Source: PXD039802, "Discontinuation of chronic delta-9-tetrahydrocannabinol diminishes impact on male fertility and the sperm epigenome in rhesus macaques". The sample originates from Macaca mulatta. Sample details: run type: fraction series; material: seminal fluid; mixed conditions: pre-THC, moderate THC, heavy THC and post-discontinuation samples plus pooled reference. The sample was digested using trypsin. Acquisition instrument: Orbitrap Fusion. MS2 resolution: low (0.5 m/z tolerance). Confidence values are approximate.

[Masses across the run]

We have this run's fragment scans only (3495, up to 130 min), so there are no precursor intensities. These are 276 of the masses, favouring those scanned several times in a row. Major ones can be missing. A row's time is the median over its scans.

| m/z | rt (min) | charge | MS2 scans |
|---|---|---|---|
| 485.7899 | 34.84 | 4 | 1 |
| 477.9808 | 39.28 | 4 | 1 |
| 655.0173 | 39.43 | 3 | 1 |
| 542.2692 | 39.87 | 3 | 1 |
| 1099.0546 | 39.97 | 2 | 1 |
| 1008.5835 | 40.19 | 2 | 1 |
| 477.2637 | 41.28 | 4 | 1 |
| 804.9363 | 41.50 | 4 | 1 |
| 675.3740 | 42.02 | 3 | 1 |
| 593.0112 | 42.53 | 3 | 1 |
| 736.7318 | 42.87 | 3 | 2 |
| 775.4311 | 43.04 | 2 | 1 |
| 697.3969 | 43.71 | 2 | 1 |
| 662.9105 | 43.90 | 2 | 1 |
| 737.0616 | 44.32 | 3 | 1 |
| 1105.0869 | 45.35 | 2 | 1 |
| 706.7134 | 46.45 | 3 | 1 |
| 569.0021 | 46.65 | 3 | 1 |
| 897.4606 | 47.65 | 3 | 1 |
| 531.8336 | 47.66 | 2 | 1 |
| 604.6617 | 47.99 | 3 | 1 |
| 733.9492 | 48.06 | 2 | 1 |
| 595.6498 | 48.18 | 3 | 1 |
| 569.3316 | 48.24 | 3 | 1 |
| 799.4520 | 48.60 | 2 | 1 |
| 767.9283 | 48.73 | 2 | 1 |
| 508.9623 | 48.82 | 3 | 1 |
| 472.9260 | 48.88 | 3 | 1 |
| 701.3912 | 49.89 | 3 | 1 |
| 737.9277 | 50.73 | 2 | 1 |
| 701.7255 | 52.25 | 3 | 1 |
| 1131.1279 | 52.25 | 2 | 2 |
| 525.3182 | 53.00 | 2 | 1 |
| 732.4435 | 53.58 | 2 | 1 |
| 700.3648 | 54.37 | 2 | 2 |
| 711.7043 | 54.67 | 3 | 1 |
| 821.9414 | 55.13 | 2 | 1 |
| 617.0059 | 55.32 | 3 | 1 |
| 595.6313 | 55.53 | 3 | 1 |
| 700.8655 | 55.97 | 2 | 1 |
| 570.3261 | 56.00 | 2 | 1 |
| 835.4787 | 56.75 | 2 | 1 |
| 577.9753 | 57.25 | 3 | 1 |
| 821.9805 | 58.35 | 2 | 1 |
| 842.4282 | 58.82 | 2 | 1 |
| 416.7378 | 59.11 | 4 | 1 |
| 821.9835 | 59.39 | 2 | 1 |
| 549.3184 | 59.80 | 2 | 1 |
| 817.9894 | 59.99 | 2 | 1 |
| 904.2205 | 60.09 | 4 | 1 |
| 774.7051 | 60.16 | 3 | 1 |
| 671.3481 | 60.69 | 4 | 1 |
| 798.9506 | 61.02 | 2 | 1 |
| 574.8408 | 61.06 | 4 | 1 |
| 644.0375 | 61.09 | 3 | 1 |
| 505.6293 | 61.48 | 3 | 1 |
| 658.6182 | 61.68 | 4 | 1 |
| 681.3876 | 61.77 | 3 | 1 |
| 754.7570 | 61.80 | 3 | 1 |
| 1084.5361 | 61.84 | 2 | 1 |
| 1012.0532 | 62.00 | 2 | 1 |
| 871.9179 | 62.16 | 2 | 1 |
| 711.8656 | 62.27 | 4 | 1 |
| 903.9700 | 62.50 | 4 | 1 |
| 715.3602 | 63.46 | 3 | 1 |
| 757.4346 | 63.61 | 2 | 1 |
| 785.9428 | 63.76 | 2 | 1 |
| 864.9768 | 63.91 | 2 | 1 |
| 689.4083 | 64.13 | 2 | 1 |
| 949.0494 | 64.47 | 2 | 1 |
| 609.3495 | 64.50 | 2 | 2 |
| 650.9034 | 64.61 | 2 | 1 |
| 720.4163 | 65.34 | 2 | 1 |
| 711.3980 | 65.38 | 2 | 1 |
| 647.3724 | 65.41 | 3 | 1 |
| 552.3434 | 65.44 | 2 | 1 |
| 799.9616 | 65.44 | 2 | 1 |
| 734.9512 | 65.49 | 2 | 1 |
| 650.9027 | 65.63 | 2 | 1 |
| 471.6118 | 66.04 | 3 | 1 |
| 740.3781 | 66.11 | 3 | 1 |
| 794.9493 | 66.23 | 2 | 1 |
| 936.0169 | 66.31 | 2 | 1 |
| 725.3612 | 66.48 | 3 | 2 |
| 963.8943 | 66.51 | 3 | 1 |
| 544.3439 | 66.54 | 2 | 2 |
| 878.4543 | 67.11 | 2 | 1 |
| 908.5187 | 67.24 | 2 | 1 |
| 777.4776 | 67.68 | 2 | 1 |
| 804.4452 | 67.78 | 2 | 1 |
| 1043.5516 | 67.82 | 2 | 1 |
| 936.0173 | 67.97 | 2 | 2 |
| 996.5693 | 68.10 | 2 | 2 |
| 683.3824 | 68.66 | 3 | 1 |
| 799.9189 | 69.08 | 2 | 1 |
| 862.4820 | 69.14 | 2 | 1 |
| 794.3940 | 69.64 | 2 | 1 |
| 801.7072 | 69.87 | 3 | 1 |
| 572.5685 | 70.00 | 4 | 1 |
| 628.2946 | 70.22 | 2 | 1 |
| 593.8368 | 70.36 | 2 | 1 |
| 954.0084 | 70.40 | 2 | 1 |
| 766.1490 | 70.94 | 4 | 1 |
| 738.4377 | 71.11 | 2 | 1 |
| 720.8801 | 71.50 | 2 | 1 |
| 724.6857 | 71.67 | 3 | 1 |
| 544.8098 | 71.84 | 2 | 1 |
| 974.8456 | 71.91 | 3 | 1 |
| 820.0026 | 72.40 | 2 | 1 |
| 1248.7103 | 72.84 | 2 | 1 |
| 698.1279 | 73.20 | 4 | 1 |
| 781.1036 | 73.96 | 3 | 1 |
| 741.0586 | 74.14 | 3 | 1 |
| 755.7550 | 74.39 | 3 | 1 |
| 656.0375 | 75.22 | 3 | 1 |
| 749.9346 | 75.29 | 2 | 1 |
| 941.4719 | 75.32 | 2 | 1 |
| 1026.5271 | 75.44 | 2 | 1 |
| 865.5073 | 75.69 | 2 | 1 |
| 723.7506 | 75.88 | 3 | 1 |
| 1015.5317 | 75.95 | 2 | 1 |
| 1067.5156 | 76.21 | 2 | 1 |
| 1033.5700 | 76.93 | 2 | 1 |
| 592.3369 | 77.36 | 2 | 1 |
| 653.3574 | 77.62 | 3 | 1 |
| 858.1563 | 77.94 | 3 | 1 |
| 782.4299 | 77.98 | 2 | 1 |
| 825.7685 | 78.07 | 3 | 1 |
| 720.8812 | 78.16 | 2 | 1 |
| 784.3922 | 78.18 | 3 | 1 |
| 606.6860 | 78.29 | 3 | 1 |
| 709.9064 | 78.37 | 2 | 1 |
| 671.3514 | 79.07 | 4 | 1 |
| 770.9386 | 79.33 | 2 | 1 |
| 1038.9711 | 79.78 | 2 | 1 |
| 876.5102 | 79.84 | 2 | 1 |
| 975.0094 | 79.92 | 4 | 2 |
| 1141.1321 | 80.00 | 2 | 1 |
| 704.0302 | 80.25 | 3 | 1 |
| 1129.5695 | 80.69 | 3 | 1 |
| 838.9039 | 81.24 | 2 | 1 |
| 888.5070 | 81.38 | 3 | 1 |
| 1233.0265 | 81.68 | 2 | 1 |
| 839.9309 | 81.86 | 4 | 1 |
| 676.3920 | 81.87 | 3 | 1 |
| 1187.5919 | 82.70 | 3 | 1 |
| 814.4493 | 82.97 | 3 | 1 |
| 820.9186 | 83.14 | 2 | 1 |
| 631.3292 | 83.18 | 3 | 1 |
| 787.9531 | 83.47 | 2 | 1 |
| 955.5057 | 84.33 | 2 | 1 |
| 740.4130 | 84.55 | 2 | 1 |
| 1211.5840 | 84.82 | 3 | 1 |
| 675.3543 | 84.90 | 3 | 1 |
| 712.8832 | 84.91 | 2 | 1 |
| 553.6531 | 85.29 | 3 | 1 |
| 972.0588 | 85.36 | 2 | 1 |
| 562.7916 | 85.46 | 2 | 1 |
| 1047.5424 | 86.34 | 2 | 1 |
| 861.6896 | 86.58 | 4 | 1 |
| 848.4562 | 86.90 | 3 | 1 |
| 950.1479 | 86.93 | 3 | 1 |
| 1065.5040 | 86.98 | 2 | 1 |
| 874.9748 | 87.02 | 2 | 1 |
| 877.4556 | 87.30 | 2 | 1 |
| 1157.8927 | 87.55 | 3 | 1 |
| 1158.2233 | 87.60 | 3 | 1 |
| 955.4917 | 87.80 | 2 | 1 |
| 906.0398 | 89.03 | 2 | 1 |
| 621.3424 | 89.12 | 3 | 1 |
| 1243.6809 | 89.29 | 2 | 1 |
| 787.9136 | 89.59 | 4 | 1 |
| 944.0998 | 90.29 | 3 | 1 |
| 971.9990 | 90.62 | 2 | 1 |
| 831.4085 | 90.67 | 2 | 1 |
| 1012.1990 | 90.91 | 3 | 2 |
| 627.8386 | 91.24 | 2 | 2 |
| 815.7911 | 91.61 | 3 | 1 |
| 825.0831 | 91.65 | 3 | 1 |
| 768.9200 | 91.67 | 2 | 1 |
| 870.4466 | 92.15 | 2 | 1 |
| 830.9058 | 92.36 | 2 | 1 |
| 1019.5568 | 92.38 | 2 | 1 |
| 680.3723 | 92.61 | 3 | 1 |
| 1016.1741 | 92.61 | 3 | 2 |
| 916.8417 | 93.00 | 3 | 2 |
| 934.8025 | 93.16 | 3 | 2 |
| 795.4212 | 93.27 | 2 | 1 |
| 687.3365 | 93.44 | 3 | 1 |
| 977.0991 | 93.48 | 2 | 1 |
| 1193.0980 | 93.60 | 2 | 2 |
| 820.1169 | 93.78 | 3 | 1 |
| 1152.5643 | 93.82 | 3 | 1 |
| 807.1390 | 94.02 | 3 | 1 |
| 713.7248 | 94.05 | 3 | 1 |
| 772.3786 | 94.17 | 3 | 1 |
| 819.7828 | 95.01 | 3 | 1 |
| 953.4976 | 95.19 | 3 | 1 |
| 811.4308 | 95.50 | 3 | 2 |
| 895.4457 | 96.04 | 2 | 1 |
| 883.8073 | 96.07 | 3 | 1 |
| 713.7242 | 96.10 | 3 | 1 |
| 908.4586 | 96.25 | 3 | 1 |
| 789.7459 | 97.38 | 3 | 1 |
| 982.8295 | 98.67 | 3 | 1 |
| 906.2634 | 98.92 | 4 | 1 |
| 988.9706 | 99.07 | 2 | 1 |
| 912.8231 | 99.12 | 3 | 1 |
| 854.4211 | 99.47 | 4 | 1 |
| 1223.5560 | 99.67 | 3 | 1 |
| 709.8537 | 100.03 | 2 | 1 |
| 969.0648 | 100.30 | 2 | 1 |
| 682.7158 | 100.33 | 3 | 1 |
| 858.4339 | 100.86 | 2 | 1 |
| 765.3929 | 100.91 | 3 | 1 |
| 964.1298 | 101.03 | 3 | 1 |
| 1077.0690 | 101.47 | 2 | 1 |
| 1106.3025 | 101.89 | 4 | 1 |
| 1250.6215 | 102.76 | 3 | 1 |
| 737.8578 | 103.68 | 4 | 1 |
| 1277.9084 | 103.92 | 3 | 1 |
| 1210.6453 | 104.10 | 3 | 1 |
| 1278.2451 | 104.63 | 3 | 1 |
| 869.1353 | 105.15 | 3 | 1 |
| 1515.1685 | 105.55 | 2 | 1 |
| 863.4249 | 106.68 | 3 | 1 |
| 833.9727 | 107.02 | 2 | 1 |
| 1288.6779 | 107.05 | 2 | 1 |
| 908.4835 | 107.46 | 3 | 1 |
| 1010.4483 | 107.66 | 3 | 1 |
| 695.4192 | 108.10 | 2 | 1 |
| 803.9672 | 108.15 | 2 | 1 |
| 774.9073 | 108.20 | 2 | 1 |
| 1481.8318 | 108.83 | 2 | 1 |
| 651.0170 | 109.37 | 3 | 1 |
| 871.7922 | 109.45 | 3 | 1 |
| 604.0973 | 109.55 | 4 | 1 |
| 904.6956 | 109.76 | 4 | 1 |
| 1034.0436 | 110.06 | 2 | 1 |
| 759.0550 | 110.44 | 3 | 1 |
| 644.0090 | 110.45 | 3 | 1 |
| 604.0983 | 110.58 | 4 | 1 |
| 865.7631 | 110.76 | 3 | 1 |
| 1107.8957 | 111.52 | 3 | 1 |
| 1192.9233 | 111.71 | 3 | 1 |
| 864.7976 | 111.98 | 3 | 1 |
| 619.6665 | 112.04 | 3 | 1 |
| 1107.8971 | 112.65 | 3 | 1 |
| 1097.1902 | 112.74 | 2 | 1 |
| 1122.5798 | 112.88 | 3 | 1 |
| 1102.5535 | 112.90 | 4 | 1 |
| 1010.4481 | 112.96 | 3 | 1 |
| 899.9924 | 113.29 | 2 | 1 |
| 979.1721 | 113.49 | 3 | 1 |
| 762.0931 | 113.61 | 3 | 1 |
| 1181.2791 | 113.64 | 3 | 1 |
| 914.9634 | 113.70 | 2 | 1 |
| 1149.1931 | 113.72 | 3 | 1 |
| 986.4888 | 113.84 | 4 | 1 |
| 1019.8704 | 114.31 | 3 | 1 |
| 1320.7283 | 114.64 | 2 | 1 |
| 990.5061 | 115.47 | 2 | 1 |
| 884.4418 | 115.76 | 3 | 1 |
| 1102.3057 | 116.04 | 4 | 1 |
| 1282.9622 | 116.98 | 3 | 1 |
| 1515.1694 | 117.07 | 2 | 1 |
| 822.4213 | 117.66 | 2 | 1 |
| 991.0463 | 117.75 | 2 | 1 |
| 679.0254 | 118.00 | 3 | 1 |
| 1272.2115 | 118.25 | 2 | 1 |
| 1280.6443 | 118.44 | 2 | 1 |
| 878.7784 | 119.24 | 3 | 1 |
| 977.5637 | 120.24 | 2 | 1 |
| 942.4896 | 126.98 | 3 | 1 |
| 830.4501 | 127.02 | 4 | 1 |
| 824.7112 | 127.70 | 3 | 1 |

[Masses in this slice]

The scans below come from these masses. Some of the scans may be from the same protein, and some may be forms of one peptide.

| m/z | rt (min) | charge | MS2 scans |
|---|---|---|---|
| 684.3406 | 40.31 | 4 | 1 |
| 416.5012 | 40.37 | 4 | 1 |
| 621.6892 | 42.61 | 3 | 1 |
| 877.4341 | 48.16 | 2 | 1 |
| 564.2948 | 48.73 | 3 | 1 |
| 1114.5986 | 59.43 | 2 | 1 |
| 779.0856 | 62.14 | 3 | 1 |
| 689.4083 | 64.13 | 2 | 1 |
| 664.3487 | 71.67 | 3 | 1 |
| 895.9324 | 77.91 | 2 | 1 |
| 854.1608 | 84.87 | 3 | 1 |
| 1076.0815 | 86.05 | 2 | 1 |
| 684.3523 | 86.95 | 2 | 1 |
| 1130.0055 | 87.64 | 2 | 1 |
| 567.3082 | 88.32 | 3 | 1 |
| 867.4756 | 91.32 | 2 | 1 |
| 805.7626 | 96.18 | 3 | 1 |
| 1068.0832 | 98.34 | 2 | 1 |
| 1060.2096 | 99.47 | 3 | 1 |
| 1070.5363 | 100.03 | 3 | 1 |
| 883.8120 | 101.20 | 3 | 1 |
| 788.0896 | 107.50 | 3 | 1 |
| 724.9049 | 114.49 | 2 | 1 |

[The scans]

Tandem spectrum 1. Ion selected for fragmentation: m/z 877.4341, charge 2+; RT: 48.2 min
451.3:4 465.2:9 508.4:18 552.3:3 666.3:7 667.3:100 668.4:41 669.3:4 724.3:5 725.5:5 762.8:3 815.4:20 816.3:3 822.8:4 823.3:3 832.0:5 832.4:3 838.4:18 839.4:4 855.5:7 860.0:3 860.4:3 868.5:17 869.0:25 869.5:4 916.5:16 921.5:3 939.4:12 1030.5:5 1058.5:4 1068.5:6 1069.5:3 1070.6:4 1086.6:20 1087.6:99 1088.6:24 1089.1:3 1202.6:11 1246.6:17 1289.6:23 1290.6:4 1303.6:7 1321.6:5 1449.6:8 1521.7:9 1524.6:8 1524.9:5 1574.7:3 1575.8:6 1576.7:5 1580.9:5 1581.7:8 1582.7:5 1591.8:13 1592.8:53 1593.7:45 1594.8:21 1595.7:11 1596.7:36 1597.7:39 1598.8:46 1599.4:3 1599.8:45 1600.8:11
Suggested sequence: (+304.21)-C(+57.02)SDGNTFC(+57.02)GK(+304.21) - almost certain, 99%
From: Uncharacterized protein (LOC709999, A0A1D5R6E7)
Peak labels:
y(1)	451.3
b(1)	465.2
y(2)	508.4
b(2)	552.3
b(3)	667.3
y(3)	668.4
y(3) 13C	669.3
b(4)	724.3
y(4)	815.4
y(4) 13C	816.3
b(5)	838.4
b(5) 13C	839.4
precursor-H2O^2+	868.5
y(5)	916.5
b(6)-H2O	921.5
b(6)	939.4
y(6)	1030.5
a(7)	1058.5
b(7)-H2O	1068.5
y(7)-NH3	1070.6
b(7)	1086.6
y(7)	1087.6
y(7) 13C	1088.6
y(8)	1202.6
b(8)	1246.6
y(9)	1289.6
y(9) 13C	1290.6
b(9)	1303.6

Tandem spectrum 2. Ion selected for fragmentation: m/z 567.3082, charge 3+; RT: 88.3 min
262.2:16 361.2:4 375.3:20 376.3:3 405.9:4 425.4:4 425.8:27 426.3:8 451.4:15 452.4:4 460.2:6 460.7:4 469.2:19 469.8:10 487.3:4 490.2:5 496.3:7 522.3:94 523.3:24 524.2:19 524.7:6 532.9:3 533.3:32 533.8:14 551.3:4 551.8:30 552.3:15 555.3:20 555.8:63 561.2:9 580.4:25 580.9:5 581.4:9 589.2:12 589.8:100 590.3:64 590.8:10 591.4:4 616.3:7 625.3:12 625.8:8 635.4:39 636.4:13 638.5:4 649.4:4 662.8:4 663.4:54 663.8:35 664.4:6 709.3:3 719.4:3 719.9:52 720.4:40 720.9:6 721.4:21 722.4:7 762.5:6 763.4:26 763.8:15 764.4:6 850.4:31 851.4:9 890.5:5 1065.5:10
Suggested sequence: (+304.21)-DLGMESQIFISR - almost certain, 99%
From: Rab GDP dissociation inhibitor (EGK_19428, G7N1I8)
Peak labels:
y(2)	262.2
y(3)	375.3
y(3) 13C	376.3
y(7)^2+	425.8
b(6)-H2O^2+	460.2
b(6)^2+	469.2
y(8)^2+	490.2
y(4)	522.3
y(4) 13C	523.3
b(7)^2+	533.8
y(9)^2+	555.8
b(8)-H2O^2+	580.9
b(8)^2+	589.8
b(3)	590.3
y(5)	635.4
y(5) 13C	636.4
b(9)^2+	663.4
b(10)^2+	719.9
b(11)^2+	763.8
y(7) or b(5)	850.4
b(7)	1065.5

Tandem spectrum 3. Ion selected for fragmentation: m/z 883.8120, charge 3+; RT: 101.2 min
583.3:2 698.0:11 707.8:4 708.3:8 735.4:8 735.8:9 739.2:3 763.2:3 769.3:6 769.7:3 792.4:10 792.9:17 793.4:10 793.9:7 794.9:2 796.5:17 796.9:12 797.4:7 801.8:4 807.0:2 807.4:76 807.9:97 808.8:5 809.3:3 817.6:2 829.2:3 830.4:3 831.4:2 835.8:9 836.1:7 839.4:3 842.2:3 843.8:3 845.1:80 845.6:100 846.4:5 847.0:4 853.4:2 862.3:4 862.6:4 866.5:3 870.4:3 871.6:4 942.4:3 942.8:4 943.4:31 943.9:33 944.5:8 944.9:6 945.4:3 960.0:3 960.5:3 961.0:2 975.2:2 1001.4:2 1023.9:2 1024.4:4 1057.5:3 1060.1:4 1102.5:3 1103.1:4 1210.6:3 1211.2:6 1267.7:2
Suggested sequence: (+304.21)-DGK(+304.21)LHFGIDPDDTAITDLP isolated at M+1 - almost certain, 99%
From: Isoaspartyl peptidase/L-asparaginase (ASRGL1, F6SYY2)
Peak labels:
b(14)^3+	698.0
b(15)^3+	735.8
b(9)^2+	796.5
b(17)^3+	807.4
b(10)^2+	845.1
y(9)	960.5
y(10)	1057.5

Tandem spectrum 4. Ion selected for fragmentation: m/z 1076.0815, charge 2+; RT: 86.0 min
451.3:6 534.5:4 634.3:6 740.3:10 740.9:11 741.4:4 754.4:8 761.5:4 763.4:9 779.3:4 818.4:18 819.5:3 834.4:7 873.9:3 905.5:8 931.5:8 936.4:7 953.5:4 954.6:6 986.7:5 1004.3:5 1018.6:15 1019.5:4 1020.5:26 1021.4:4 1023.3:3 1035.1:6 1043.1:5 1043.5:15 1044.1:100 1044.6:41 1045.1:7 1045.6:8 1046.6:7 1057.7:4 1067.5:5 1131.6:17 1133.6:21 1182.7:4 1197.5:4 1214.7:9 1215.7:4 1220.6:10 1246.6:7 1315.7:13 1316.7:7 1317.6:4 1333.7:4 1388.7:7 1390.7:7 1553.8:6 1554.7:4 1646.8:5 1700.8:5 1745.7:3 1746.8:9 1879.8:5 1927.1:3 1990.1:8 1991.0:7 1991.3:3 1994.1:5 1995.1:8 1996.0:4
Suggested sequence: (+304.21)-TVEEAADLSLGYM(+15.99)K(+304.21) - almost certain, 99%
From: Isoaspartyl peptidase/L-asparaginase (ASRGL1, F6SYY2)
Peak labels:
y(1)	451.3
b(3)	634.3
y(3)	761.5
b(4)	763.4
y(4)	818.4
y(4) 13C	819.5
b(5)	834.4
b(6)	905.5
y(5)	931.5
y(6)	1018.6
y(6) 13C	1019.5
b(7)	1020.5
b(7) 13C	1021.4
y(7)	1131.6
b(8)	1133.6
b(9)	1220.6
y(8)	1246.6
b(10)-H2O	1315.7
b(10)-H2O 13C	1316.7
b(10)	1333.7
y(10)	1388.7
b(11)	1390.7
b(12)	1553.8
b(12) 13C	1554.7
y(12)	1646.8
b(13)	1700.8

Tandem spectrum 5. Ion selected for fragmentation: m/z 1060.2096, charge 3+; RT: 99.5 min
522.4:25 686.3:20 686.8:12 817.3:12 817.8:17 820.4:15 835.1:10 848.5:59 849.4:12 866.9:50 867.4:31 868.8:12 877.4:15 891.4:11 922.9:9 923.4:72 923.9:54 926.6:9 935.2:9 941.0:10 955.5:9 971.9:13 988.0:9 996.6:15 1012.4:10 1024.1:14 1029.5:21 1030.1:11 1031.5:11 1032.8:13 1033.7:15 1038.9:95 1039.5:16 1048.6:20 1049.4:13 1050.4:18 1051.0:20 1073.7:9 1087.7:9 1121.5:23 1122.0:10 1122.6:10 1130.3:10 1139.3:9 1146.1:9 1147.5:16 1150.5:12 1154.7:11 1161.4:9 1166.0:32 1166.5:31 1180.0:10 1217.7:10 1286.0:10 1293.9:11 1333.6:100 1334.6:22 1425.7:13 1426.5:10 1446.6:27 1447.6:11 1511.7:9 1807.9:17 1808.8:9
Suggested sequence: (+304.21)-WLSEPM(+15.99)FVDAHVIPDGTDPNDAK(+304.21) - highly likely, 90%
From: Semaphorin-3C (SEMA3C, F7HNG1)
Peak labels:
y(2)	522.4
b(11)^2+	817.3
b(4)	820.4
y(5)	848.5
y(5) 13C	849.4
b(12)^2+	866.9
y(14)^2+	877.4
b(13)^2+	923.4
y(15)^2+	935.2
b(14)^2+	971.9
b(15)^2+	1029.5
y(8)	1121.5
b(18)^2+	1166.0
y(19)^2+	1180.0
y(10)	1333.6
y(10) 13C	1334.6
b(9)	1425.7
b(9) 13C	1426.5
y(11)	1446.6
y(11) 13C	1447.6

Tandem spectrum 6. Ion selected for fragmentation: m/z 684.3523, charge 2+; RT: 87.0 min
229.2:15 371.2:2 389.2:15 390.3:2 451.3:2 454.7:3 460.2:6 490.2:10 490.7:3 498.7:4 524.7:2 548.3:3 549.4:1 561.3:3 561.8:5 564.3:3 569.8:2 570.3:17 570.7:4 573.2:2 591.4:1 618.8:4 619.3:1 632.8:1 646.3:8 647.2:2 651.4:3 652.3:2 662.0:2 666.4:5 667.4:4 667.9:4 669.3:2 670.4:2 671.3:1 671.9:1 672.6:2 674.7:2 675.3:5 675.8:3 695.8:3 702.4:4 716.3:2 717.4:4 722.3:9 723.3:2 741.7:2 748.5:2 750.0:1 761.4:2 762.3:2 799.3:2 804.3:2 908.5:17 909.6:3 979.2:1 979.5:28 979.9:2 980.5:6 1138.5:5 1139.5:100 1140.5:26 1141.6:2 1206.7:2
Suggested sequence: (+304.21)-STASAWAC(+57.02)PL - almost certain, 99%
From: Gamma-glutamyltransferase 6 (GGT6, F6U6A4)
Peak labels:
y(2)	229.2
y(3)-H2O	371.2
y(3)	389.2
y(3) 13C	390.3
y(4)	460.2
b(3)	564.3
y(5)	646.3
y(5) 13C	647.2
b(4)	651.4
precursor-H2O^2+	675.3
y(6)	717.4
b(5)	722.3
b(5) 13C	723.3
y(7)	804.3
b(6)	908.5
b(6) 13C	909.6
b(7)	979.5
b(8)	1139.5
b(8) 13C	1140.5

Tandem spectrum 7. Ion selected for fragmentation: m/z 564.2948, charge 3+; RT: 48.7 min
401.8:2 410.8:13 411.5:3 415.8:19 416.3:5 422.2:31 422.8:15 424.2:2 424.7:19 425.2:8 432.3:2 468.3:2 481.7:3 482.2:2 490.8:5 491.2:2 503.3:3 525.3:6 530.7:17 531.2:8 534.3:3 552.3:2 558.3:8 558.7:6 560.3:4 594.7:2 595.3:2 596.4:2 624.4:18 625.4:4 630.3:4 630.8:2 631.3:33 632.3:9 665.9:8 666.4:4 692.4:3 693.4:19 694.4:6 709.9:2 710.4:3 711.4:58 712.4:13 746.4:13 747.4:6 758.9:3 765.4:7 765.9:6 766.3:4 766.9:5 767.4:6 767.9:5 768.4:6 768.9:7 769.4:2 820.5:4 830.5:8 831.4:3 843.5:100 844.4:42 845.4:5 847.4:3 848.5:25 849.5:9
Suggested sequence: (+304.21)-YGVSHPDAGAAWR - almost certain, 99%
From: Alpha-N-acetylglucosaminidase (NAGLU, A0A5F8AMJ9)
Peak labels:
y(8)^2+	422.2
b(5)^2+	424.7
y(3)	432.3
b(1)	468.3
y(4)	503.3
b(2)	525.3
b(7)^2+	530.7
precursor-H2O^3+	558.3
y(5)	560.3
a(3)	596.4
b(3)	624.4
b(3) 13C	625.4
y(6)	631.3
y(6) 13C	632.3
b(11)^2+	665.9
b(4)-H2O	693.4
b(4)-H2O 13C	694.4
b(4)	711.4
b(4) 13C	712.4
y(7)	746.4
y(7) 13C	747.4
b(5)-H2O	830.5
b(5)-H2O 13C	831.4
y(8)	843.5
y(8) 13C	844.4
b(5)	848.5
b(5) 13C	849.5

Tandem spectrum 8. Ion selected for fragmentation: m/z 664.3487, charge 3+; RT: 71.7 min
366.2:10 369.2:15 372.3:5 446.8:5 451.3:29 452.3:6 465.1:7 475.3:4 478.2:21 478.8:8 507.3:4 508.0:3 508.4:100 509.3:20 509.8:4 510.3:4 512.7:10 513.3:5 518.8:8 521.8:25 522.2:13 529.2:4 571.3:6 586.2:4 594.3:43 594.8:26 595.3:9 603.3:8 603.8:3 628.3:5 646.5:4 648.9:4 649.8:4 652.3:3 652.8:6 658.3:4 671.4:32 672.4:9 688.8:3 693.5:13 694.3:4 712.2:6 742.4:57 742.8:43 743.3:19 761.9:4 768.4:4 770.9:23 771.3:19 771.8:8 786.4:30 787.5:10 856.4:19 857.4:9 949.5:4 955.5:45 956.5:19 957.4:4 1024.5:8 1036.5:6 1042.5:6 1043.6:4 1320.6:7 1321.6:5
Suggested sequence: (+304.21)-SSDVYVSYDYGK(+304.21) - almost certain, 99%
From: Sortilin-related receptor (SORL1, A0A1D5R0E5)
Peak labels:
y(1)	451.3
y(1) 13C	452.3
y(5)^2+	475.3
b(6)^2+	478.2
y(2)	508.4
y(2) 13C	509.3
y(6)-H2O^2+	509.8
b(7)-H2O^2+	512.7
y(6)^2+	518.8
b(7)^2+	521.8
b(3)	594.3
b(8)^2+	603.3
y(8)^2+	649.8
y(3)	671.4
y(3) 13C	672.4
b(4)	693.5
b(4) 13C	694.3
b(10)^2+	742.4
b(11)-H2O^2+	761.9
y(4)-H2O	768.4
b(11)^2+	770.9
y(4)	786.4
y(4) 13C	787.5
b(5)	856.4
b(5) 13C	857.4
y(5)	949.5
b(6)	955.5
b(6) 13C	956.5
y(6)	1036.5
b(7)	1042.5
b(7) 13C	1043.6
b(9)	1320.6
b(9) 13C	1321.6

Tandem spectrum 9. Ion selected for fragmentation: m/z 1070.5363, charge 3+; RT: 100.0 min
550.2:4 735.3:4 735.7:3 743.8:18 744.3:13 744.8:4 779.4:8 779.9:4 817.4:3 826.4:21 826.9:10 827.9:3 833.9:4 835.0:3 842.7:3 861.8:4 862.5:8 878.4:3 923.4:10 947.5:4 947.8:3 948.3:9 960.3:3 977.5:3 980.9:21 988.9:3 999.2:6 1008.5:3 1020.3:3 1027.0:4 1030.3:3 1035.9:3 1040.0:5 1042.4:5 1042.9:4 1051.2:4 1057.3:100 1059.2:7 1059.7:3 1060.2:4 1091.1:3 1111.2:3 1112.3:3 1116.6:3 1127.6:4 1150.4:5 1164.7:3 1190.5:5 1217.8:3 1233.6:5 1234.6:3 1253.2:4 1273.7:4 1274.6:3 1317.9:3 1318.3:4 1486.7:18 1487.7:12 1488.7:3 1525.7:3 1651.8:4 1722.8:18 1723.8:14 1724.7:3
Suggested sequence: unknown

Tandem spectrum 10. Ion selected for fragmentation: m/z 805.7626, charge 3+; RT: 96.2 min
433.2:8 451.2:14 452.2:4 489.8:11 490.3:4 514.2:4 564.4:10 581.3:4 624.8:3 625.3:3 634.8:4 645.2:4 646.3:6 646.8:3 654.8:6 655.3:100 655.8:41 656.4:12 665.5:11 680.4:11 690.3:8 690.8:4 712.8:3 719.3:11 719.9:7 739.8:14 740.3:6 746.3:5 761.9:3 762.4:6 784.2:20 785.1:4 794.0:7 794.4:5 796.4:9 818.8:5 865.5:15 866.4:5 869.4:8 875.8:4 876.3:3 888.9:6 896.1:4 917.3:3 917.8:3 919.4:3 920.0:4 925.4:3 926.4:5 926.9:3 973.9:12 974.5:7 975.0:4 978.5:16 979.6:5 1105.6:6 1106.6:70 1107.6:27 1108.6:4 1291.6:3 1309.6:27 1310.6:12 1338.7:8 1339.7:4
Suggested sequence: (+304.21)-FEVQGLQPN(+0.98)GDEMTLK(+304.21) - highly likely, 95%
From: Ubiquitin-like modifier-activating enzyme 1 (UBA1, A0A5F8A1T9)
Peak labels:
y(1)	451.2
b(6)^2+	489.8
y(2)	564.4
b(2)	581.3
y(9)^2+	655.3
y(3)	665.5
b(3)	680.4
y(10)^2+	719.3
y(4)	796.4
b(5)	865.5
b(5) 13C	866.4
b(13)^2+	875.8
y(5)	925.4
b(14)^2+	926.4
b(6)	978.5
b(6) 13C	979.6
b(7)	1106.6
b(7) 13C	1107.6
y(9)-H2O	1291.6
y(9)	1309.6
y(9) 13C	1310.6

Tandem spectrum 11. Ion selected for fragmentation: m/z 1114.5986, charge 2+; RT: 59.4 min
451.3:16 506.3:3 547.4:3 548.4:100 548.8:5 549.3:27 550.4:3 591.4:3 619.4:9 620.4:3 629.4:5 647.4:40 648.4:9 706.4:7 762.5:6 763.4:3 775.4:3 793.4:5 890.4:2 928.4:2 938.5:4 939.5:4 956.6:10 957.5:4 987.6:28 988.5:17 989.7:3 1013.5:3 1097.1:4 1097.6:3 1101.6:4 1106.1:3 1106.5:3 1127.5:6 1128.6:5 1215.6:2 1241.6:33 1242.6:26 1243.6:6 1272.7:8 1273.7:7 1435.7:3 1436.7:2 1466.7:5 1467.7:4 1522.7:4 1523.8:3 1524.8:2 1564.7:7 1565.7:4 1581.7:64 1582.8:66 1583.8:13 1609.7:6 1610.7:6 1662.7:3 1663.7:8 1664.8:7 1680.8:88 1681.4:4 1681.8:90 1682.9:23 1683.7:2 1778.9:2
Suggested sequence: (+304.21)-GSGISSYGNNPQDVPK(+304.21) - almost certain, 99%
From: Ectonucleoside triphosphate diphosphohydrolase 3 (ENTPD3, A0A5F7ZPG7)
Peak labels:
y(1)	451.3
b(3)	506.3
y(2)	548.4
a(4)	591.4
b(4)	619.4
b(4) 13C	620.4
y(3)-H2O	629.4
y(3)	647.4
y(3) 13C	648.4
b(5)	706.4
y(4)	762.5
y(4) 13C	763.4
b(6)-H2O	775.4
b(6)	793.4
a(7)	928.4
b(7)-H2O	938.5
b(7)	956.6
b(7) 13C	957.5
y(6)	987.6
y(6) 13C	988.5
b(8)	1013.5
y(7)	1101.6
b(9)	1127.5
b(9) 13C	1128.6
y(8)	1215.6
b(10)	1241.6
b(10) 13C	1242.6
y(9)	1272.7
y(9) 13C	1273.7
y(10)	1435.7
y(10) 13C	1436.7
b(12)	1466.7
b(12) 13C	1467.7
y(11)	1522.7
y(11) 13C	1523.8
b(13)-NH3	1564.7
b(13)-NH3 13C	1565.7
b(13)	1581.7
b(13) 13C	1582.8
y(12)	1609.7
y(12) 13C	1610.7
b(14)-NH3	1663.7
b(14)-NH3 13C	1664.8
b(14)	1680.8

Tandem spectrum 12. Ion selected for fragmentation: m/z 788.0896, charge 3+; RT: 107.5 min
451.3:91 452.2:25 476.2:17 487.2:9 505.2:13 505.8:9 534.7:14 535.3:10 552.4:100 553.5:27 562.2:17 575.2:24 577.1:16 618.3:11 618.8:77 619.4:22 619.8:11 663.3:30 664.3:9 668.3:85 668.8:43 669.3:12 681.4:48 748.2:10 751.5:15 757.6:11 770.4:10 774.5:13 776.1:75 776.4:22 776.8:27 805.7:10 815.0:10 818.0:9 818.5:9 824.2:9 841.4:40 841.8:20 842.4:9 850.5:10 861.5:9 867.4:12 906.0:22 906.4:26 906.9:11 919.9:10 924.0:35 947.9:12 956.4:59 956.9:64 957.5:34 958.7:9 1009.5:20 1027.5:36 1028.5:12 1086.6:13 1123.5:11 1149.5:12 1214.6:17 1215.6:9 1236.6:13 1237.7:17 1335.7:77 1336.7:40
Suggested sequence: (+304.21)-SLINEFDLVC(+57.02)DAETK(+304.21) - almost certain, 99%
From: Solute carrier family 22 member 14 (SLC22A14, F6QIC4)
Peak labels:
y(1)	451.3
y(1) 13C	452.2
y(2)	552.4
y(2) 13C	553.5
b(3)	618.3
b(8)^2+	618.8
b(9)^2+	668.3
y(3)	681.4
y(10)^2+	751.5
b(12)^2+	841.4
b(5)	861.5
y(5)	867.4
b(13)^2+	906.4
b(14)^2+	956.9
y(6)-H2O	1009.5
y(6)	1027.5
y(6) 13C	1028.5
b(7)	1123.5
b(8)	1236.6
b(9)	1335.7
b(9) 13C	1336.7

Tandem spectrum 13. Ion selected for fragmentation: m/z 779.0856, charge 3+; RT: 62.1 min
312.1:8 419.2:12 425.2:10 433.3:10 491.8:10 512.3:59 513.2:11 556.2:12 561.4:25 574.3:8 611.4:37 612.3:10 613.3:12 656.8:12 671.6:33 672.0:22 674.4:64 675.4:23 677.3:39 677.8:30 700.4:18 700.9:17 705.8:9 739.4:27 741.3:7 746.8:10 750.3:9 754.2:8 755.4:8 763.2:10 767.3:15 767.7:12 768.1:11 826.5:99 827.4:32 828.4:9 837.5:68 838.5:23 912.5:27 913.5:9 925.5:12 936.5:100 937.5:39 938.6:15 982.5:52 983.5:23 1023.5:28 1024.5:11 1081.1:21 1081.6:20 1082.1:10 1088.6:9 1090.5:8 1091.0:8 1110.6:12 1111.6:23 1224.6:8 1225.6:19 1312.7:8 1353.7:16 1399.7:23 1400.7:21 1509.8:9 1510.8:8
Suggested sequence: (+304.21)-QQLYVSSNEGVSQVSLHR - almost certain, 99%
From: Semaphorin-3C (SEMA3C, F7HNG1)
Peak labels:
y(2)	312.1
y(3)	425.2
b(1)	433.3
y(9)^2+	491.8
y(4)	512.3
y(4) 13C	513.2
y(10)^2+	556.2
b(2)	561.4
y(5)	611.4
y(5) 13C	612.3
y(11)^2+	613.3
y(12)^2+	656.8
b(3)	674.4
b(3) 13C	675.4
b(9)^2+	677.3
y(13)^2+	700.4
b(10)^2+	705.8
y(6)	739.4
y(14)^2+	750.3
y(7)	826.5
y(7) 13C	827.4
b(4)	837.5
b(4) 13C	838.5
b(14)^2+	912.5
y(8)	925.5
b(5)	936.5
b(5) 13C	937.5
y(9)	982.5
y(9) 13C	983.5
b(6)	1023.5
b(6) 13C	1024.5
b(17)^2+	1081.1
b(7)	1110.6
y(10)	1111.6
b(8)	1224.6
y(11)	1225.6
y(12)	1312.7
b(9)	1353.7
y(13)	1399.7
y(13) 13C	1400.7
b(11)	1509.8
b(11) 13C	1510.8

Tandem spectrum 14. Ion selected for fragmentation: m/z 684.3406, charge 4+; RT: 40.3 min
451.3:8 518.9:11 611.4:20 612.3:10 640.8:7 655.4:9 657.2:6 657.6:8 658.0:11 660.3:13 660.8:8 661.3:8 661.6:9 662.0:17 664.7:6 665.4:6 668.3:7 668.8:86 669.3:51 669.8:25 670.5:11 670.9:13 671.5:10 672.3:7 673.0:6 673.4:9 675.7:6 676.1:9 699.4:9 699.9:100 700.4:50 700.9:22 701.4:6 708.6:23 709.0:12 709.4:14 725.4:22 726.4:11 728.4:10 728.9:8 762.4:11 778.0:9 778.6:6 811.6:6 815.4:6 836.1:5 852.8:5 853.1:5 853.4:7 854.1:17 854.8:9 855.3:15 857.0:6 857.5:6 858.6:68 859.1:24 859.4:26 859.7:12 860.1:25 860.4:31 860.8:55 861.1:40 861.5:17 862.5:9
Suggested sequence: (+304.21)-VK(+304.21)AEC(+57.02)SDGPC(+57.02)C(+57.02)HNC(+57.02)K(+304.21) - almost certain, 99%
From: Uncharacterized protein (LOC709999, A0A1D5R6E7)
Peak labels:
y(1)	451.3
b(4)^2+	518.9
y(2)	611.4
y(2) 13C	612.3
y(8)^2+	668.8
b(7)^2+	699.9
y(3)	725.4
b(8)^2+	728.4
b(10)^2+	857.0

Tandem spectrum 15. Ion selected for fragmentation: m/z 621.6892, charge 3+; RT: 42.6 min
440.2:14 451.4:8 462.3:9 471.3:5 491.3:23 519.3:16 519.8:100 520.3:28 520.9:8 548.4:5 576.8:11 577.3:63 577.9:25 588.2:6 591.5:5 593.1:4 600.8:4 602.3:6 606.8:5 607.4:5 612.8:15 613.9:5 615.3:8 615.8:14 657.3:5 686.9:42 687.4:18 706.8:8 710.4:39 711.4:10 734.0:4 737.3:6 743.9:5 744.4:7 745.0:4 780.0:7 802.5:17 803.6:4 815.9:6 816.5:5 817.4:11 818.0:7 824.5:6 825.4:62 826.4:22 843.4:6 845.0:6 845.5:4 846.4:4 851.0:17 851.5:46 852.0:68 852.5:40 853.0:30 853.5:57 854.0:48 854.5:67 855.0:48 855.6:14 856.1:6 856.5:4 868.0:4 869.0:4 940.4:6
Suggested sequence: (+304.21)-ADK(+304.21)DDC(+57.02)VK(+304.21) - almost certain, 99%
From: Complement component C9 (C9, F7GRY2)
Peak labels:
y(1)	451.4
b(2)	491.3
b(4)^2+	519.8
b(5)^2+	577.3
precursor-H2O^3+	615.8
y(6)^2+	686.9
b(7)^2+	706.8
y(3)	710.4
y(3) 13C	711.4
y(7)^2+	744.4
y(4)	825.4
y(4) 13C	826.4
y(5)	940.4

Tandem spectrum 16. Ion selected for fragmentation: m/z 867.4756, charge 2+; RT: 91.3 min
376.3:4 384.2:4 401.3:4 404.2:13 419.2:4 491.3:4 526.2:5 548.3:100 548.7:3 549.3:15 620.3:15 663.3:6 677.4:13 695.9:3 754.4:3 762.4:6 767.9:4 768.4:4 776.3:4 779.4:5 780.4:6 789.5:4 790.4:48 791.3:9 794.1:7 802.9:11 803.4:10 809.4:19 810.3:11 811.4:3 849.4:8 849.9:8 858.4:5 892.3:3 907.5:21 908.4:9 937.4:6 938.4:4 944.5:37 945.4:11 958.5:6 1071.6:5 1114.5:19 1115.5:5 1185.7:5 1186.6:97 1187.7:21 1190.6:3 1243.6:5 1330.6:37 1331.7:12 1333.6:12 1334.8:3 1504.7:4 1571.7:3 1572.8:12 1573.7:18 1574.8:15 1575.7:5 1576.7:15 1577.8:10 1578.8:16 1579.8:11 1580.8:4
Suggested sequence: (+304.21)-VSEGLPALDFPRE - almost certain, 99%
From: Complement component C9 (C9, F7GRY2)
Peak labels:
a(1)	376.3
y(3)-NH3	384.2
y(3)	401.3
b(1)	404.2
b(2)	491.3
y(4)	548.3
y(10)-H2O^2+	548.7
b(3)	620.3
y(5)	663.3
b(4)	677.4
a(5)	762.4
y(6)	776.3
b(5)	790.4
b(5) 13C	791.3
precursor-H2O^2+	858.4
y(8)	944.5
y(8) 13C	945.4
b(7)	958.5
b(8)	1071.6
y(10)	1114.5
y(10) 13C	1115.5
b(9)	1186.6
b(9) 13C	1187.7
y(11)	1243.6
y(12)	1330.6
y(12) 13C	1331.7
b(10)	1333.6
b(10) 13C	1334.8

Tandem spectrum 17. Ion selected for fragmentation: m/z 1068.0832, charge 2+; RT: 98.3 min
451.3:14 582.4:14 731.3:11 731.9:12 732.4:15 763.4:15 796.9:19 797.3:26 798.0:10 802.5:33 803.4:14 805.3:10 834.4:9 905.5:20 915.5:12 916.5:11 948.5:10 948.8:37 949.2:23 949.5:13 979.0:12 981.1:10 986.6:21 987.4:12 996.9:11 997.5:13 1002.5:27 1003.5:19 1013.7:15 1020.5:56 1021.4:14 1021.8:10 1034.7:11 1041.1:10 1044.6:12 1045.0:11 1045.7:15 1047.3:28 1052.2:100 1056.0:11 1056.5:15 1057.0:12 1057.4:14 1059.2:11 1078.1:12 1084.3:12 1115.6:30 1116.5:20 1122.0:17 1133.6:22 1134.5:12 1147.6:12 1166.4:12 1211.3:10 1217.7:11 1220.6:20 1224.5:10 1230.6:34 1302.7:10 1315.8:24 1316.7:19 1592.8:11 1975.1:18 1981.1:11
Compared with scan 4, the neutral mass is about 16.00 Da lighter. Recurring here: that scan's b(4), b(5), b(6), b(7), b(8), b(9) and y(1). Shifted by that mass: that scan's y(4) to 802.5, y(5) to 915.5, y(6) to 1002.5, y(8) to 1230.6.
Suggested sequence: (+304.21)-TVEEAADLSLGYMK(+304.21) - almost certain, 99%
From: Isoaspartyl peptidase/L-asparaginase (ASRGL1, F6SYY2)
Peak labels:
y(1)	451.3
y(2)	582.4
b(4)	763.4
y(4)	802.5
y(4) 13C	803.4
b(5)	834.4
b(6)	905.5
y(5)	915.5
y(6)	1002.5
y(6) 13C	1003.5
b(7)	1020.5
b(7) 13C	1021.4
precursor-H2O^2+	1059.2
y(7) or b(8)-H2O	1115.6
b(8)	1133.6
b(8) 13C	1134.5
b(9)	1220.6
y(8)	1230.6

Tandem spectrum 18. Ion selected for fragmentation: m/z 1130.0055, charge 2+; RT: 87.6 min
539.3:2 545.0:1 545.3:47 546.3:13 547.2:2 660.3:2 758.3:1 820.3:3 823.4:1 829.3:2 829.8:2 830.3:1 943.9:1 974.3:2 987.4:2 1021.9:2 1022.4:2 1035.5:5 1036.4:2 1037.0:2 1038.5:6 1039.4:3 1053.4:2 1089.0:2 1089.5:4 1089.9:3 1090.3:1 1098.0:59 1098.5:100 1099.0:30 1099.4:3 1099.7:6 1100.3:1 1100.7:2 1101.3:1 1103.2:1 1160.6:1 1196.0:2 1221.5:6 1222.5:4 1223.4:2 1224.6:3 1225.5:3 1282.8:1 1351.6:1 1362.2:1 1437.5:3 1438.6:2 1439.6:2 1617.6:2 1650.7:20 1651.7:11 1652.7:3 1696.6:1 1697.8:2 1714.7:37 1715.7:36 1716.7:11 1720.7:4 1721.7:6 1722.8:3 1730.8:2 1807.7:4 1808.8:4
Suggested sequence: (+304.21)-M(+15.99)SPWSEWSQC(+57.02)DPC(+57.02)LR - almost certain, 99%
From: Complement component C9 (C9, F7GRY2)
Peak labels:
b(2)	539.3
y(4)	545.3
y(4) 13C	546.3
y(5)	660.3
y(6)	820.3
y(8)	1035.5
y(8) 13C	1036.4
b(6)	1038.5
b(6) 13C	1039.4
y(9)	1221.5
y(9) 13C	1222.5
b(7)	1224.6
b(7) 13C	1225.5
y(11)	1437.5
y(11) 13C	1438.6
b(9)	1439.6
b(11)-NH3	1697.8
b(11)	1714.7
b(11) 13C	1715.7
y(13)	1720.7
y(14)	1807.7
y(14) 13C	1808.8

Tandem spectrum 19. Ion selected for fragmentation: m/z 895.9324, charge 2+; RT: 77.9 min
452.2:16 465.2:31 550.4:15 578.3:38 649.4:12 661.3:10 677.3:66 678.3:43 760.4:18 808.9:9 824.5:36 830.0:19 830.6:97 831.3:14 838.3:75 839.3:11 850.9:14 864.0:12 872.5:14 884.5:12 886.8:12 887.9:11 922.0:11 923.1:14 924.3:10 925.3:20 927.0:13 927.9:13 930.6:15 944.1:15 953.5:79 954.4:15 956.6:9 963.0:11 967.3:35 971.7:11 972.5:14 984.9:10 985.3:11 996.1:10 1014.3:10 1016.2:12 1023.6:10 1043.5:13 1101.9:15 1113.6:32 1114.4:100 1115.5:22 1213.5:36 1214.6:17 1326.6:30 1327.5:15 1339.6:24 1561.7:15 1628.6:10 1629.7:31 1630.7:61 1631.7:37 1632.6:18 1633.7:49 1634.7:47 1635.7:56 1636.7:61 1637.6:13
Suggested sequence: (+304.21)-C(+57.02)LVFEC(+57.02)PENYR - almost certain, 99%
From: Fibulin-1 (FBLN1, F6PLV7)
Peak labels:
y(3)	452.2
b(1)	465.2
a(2)	550.4
b(2)	578.3
a(3)	649.4
y(5)-NH3	661.3
b(3)	677.3
y(5)	678.3
b(4)	824.5
y(6)	838.3
y(6) 13C	839.3
precursor-H2O^2+	886.8
b(5)	953.5
b(5) 13C	954.4
y(7)	967.3
b(6)	1113.6
y(8)	1114.4
y(8) 13C	1115.5
y(9)	1213.5
y(9) 13C	1214.6
y(10)	1326.6
y(10) 13C	1327.5
b(8)	1339.6

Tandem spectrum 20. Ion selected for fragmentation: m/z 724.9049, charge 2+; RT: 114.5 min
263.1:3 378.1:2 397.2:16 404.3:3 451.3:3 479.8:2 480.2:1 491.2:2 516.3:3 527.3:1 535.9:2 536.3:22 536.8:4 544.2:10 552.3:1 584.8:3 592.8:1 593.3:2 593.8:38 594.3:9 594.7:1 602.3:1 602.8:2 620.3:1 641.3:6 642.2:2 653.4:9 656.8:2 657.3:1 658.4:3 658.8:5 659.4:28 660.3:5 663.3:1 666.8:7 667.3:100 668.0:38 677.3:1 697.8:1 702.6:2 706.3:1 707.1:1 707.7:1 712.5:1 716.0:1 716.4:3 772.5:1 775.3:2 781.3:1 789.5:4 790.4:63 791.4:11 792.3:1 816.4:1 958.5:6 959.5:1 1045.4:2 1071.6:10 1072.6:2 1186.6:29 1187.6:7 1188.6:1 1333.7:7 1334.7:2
Against scan 16, the neutral mass is about 285.14 Da lighter. The peaks in common include that scan's b(1), b(5), b(8), b(9) and b(10). Shifted by that mass: scan 16's y(4) to 263.1 (y(2) here), y(5) to 378.1 (y(3) here), y(12) to 1045.4 (y(10) here).
Suggested sequence: (+304.21)-VSEGLPALDFP - almost certain, 99%
From: Complement component C9 (C9, F7GRY2)
Peak labels:
y(2)	263.1
y(3)	378.1
b(1)	404.3
y(5)-H2O	544.2
y(6)-H2O	641.3
y(6)-H2O 13C	642.2
b(4)-H2O or y(6)	659.4
b(5)	790.4
b(5) 13C	791.4
y(10)	1045.4
b(8)	1071.6
b(8) 13C	1072.6
b(9)	1186.6
b(9) 13C	1187.6
b(10)	1333.7
b(10) 13C	1334.7

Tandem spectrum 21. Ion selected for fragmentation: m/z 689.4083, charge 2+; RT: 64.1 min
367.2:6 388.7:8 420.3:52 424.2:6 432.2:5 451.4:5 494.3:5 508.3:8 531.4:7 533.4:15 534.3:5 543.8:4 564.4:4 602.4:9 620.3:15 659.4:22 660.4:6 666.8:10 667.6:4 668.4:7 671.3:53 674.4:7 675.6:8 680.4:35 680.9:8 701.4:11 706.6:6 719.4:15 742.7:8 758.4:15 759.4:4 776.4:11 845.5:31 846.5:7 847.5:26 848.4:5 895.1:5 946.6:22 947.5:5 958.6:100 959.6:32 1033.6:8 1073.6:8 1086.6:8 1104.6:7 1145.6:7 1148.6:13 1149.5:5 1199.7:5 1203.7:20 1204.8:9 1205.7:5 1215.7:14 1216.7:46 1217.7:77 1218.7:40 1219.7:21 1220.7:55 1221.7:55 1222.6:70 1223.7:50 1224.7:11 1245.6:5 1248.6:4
Suggested sequence: (+304.21)-DLSVGAVSAVR - almost certain, 99%
From: Isoaspartyl peptidase/L-asparaginase (ASRGL1, F6SYY2)
Peak labels:
b(1)	420.3
y(4)	432.2
y(5)	531.4
b(2)	533.4
b(2) 13C	534.3
y(6) or b(3)-H2O	602.4
b(3)	620.3
y(7)	659.4
y(7) 13C	660.4
precursor-H2O^2+	680.4
b(4)-H2O	701.4
b(4)	719.4
y(8)	758.4
y(8) 13C	759.4
b(5)	776.4
y(9)	845.5
y(9) 13C	846.5
b(6)	847.5
b(6) 13C	848.4
b(7)	946.6
b(7) 13C	947.5
y(10)	958.6
y(10) 13C	959.6
b(8)	1033.6
b(9)-H2O	1086.6
b(9)	1104.6
b(10)	1203.7
b(10) 13C	1204.8

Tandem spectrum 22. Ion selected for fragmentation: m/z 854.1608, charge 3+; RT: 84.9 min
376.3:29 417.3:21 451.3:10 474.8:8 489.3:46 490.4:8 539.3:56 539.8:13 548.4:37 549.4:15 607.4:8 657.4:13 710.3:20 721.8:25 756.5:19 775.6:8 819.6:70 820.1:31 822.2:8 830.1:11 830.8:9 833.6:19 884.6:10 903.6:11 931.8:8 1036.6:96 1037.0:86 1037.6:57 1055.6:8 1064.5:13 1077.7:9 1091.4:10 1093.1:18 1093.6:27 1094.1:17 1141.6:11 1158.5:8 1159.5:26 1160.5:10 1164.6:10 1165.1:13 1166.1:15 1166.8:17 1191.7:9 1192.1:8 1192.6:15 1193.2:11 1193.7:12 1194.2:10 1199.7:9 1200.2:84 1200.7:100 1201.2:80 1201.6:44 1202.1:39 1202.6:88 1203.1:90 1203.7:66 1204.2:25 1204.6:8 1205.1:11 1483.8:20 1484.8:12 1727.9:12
Suggested sequence: (+304.21)-ALPAVQQENLDEDLIRK(+304.21) - almost certain, 99%
From: Ubiquitin-like modifier-activating enzyme 1 (UBA1, A0A5F8A1T9)
Peak labels:
b(1)	376.3
y(4)^2+	417.3
y(1)	451.3
y(5)^2+	474.8
b(2)	489.3
b(2) 13C	490.4
y(6)^2+	539.3
y(2)	607.4
b(4)	657.4
y(9)^2+	710.3
b(5)	756.5
y(11)-H2O^2+	830.1
y(4)	833.6
b(6)	884.6
y(5)-NH3	931.8
y(15)^2+	1036.6
b(16)^2+	1055.6
y(6)	1077.7
y(16)^2+	1093.6
b(8)	1141.6
y(7)	1192.6
b(11)	1483.8
b(11) 13C	1484.8
b(13)	1727.9

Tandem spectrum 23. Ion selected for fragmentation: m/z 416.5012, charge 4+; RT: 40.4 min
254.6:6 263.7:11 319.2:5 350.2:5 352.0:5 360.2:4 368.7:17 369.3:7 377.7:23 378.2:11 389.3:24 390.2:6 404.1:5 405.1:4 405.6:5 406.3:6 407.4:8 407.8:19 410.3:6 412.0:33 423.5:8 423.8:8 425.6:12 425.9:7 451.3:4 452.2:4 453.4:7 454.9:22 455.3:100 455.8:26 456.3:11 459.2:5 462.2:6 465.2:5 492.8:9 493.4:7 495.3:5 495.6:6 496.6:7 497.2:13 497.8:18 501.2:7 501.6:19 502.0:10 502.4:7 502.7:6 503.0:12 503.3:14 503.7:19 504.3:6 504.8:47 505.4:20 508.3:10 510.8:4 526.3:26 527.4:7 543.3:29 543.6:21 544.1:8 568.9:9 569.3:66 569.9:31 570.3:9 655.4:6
Suggested sequence: (+304.21)-K(+304.21)GDVEHTIR - almost certain, 99%
From: GMP reductase (GMPR2, F7FJQ6)
Peak labels:
y(4)^2+	263.7
y(6)^2+	377.7
y(3)	389.3
y(3) 13C	390.2
precursor-H2O^4+	412.0
b(3)^2+	455.3
b(4)^2+	504.8
y(4)	526.3
y(4) 13C	527.4
b(5)^2+	569.3
y(5)	655.4

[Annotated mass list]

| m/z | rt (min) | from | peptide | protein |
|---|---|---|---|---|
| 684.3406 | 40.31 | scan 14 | (+304.21)-VK(+304.21)AEC(+57.02)SDGPC(+57.02)C(+57.02)HNC(+57.02)K(+304.21) | Uncharacterized protein (A0A1D5R6E7) |
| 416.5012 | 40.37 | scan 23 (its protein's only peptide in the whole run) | (+304.21)-K(+304.21)GDVEHTIR | GMPR2 (rests on one peptide) |
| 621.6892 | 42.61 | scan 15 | (+304.21)-ADK(+304.21)DDC(+57.02)VK(+304.21) | Complement component C9 (F7GRY2) |
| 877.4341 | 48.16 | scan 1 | (+304.21)-C(+57.02)SDGNTFC(+57.02)GK(+304.21) | Uncharacterized protein (A0A1D5R6E7) |
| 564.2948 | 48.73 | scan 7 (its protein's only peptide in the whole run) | (+304.21)-YGVSHPDAGAAWR | NAGLU (rests on one peptide) |
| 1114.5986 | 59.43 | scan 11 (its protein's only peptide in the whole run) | (+304.21)-GSGISSYGNNPQDVPK(+304.21) | ENTPD3 (rests on one peptide) |
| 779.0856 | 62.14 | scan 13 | (+304.21)-QQLYVSSNEGVSQVSLHR | SEMA3C |
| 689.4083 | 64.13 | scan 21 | (+304.21)-DLSVGAVSAVR | ASRGL1 |
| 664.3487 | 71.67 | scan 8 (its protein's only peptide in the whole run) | (+304.21)-SSDVYVSYDYGK(+304.21) | SORL1 (rests on one peptide) |
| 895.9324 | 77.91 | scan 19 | (+304.21)-C(+57.02)LVFEC(+57.02)PENYR | FBLN1 |
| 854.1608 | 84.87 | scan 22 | (+304.21)-ALPAVQQENLDEDLIRK(+304.21) | UBA1 |
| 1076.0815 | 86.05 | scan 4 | (+304.21)-TVEEAADLSLGYM(+15.99)K(+304.21) | ASRGL1 |
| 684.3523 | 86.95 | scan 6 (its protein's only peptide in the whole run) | (+304.21)-STASAWAC(+57.02)PL | GGT6 (rests on one peptide) |
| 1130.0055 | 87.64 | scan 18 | (+304.21)-M(+15.99)SPWSEWSQC(+57.02)DPC(+57.02)LR | Complement component C9 (F7GRY2) |
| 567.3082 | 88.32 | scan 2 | (+304.21)-DLGMESQIFISR | Rab GDP dissociation inhibitor (G7N1I8) |
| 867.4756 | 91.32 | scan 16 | (+304.21)-VSEGLPALDFPRE | Complement component C9 (F7GRY2) |
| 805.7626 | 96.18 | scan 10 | (+304.21)-FEVQGLQPN(+0.98)GDEMTLK(+304.21) | UBA1 |
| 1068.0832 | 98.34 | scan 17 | (+304.21)-TVEEAADLSLGYMK(+304.21) | ASRGL1 |
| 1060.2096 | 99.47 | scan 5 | (+304.21)-WLSEPM(+15.99)FVDAHVIPDGTDPNDAK(+304.21) | SEMA3C |
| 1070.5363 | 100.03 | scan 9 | unlabelled | - |
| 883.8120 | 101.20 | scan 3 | (+304.21)-DGK(+304.21)LHFGIDPDDTAITDLP isolated at M+1 | ASRGL1 |
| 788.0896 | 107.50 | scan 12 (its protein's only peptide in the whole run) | (+304.21)-SLINEFDLVC(+57.02)DAETK(+304.21) | SLC22A14 (rests on one peptide) |
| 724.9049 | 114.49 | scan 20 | (+304.21)-VSEGLPALDFP | Complement component C9 (F7GRY2) |

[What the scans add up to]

- Scans 1 and 14: 2 peptides of Uncharacterized protein (LOC709999, A0A1D5R6E7). These scans cover residues 478-492 and 592-601 of its 831 residues.
- Scans 3, 4, 17 and 21: 3 peptides of Isoaspartyl peptidase/L-asparaginase (ASRGL1, F6SYY2). These scans cover residues 86-96, 243-256 and 290-308 of its 308 residues.
- Scans 5 and 13: 2 peptides of Semaphorin-3C (SEMA3C, F7HNG1). These scans cover residues 217-239 and 496-513 of its 751 residues.
- Scans 10 and 22: 2 peptides of Ubiquitin-like modifier-activating enzyme 1 (UBA1, A0A5F8A1T9). These scans cover residues 375-391 and 964-979 of its 1064 residues.
- Scans 15, 16, 18 and 20: 4 peptides of Complement component C9 (C9, F7GRY2). These scans cover residues 45-59, 402-409 and 548-560 of its 561 residues.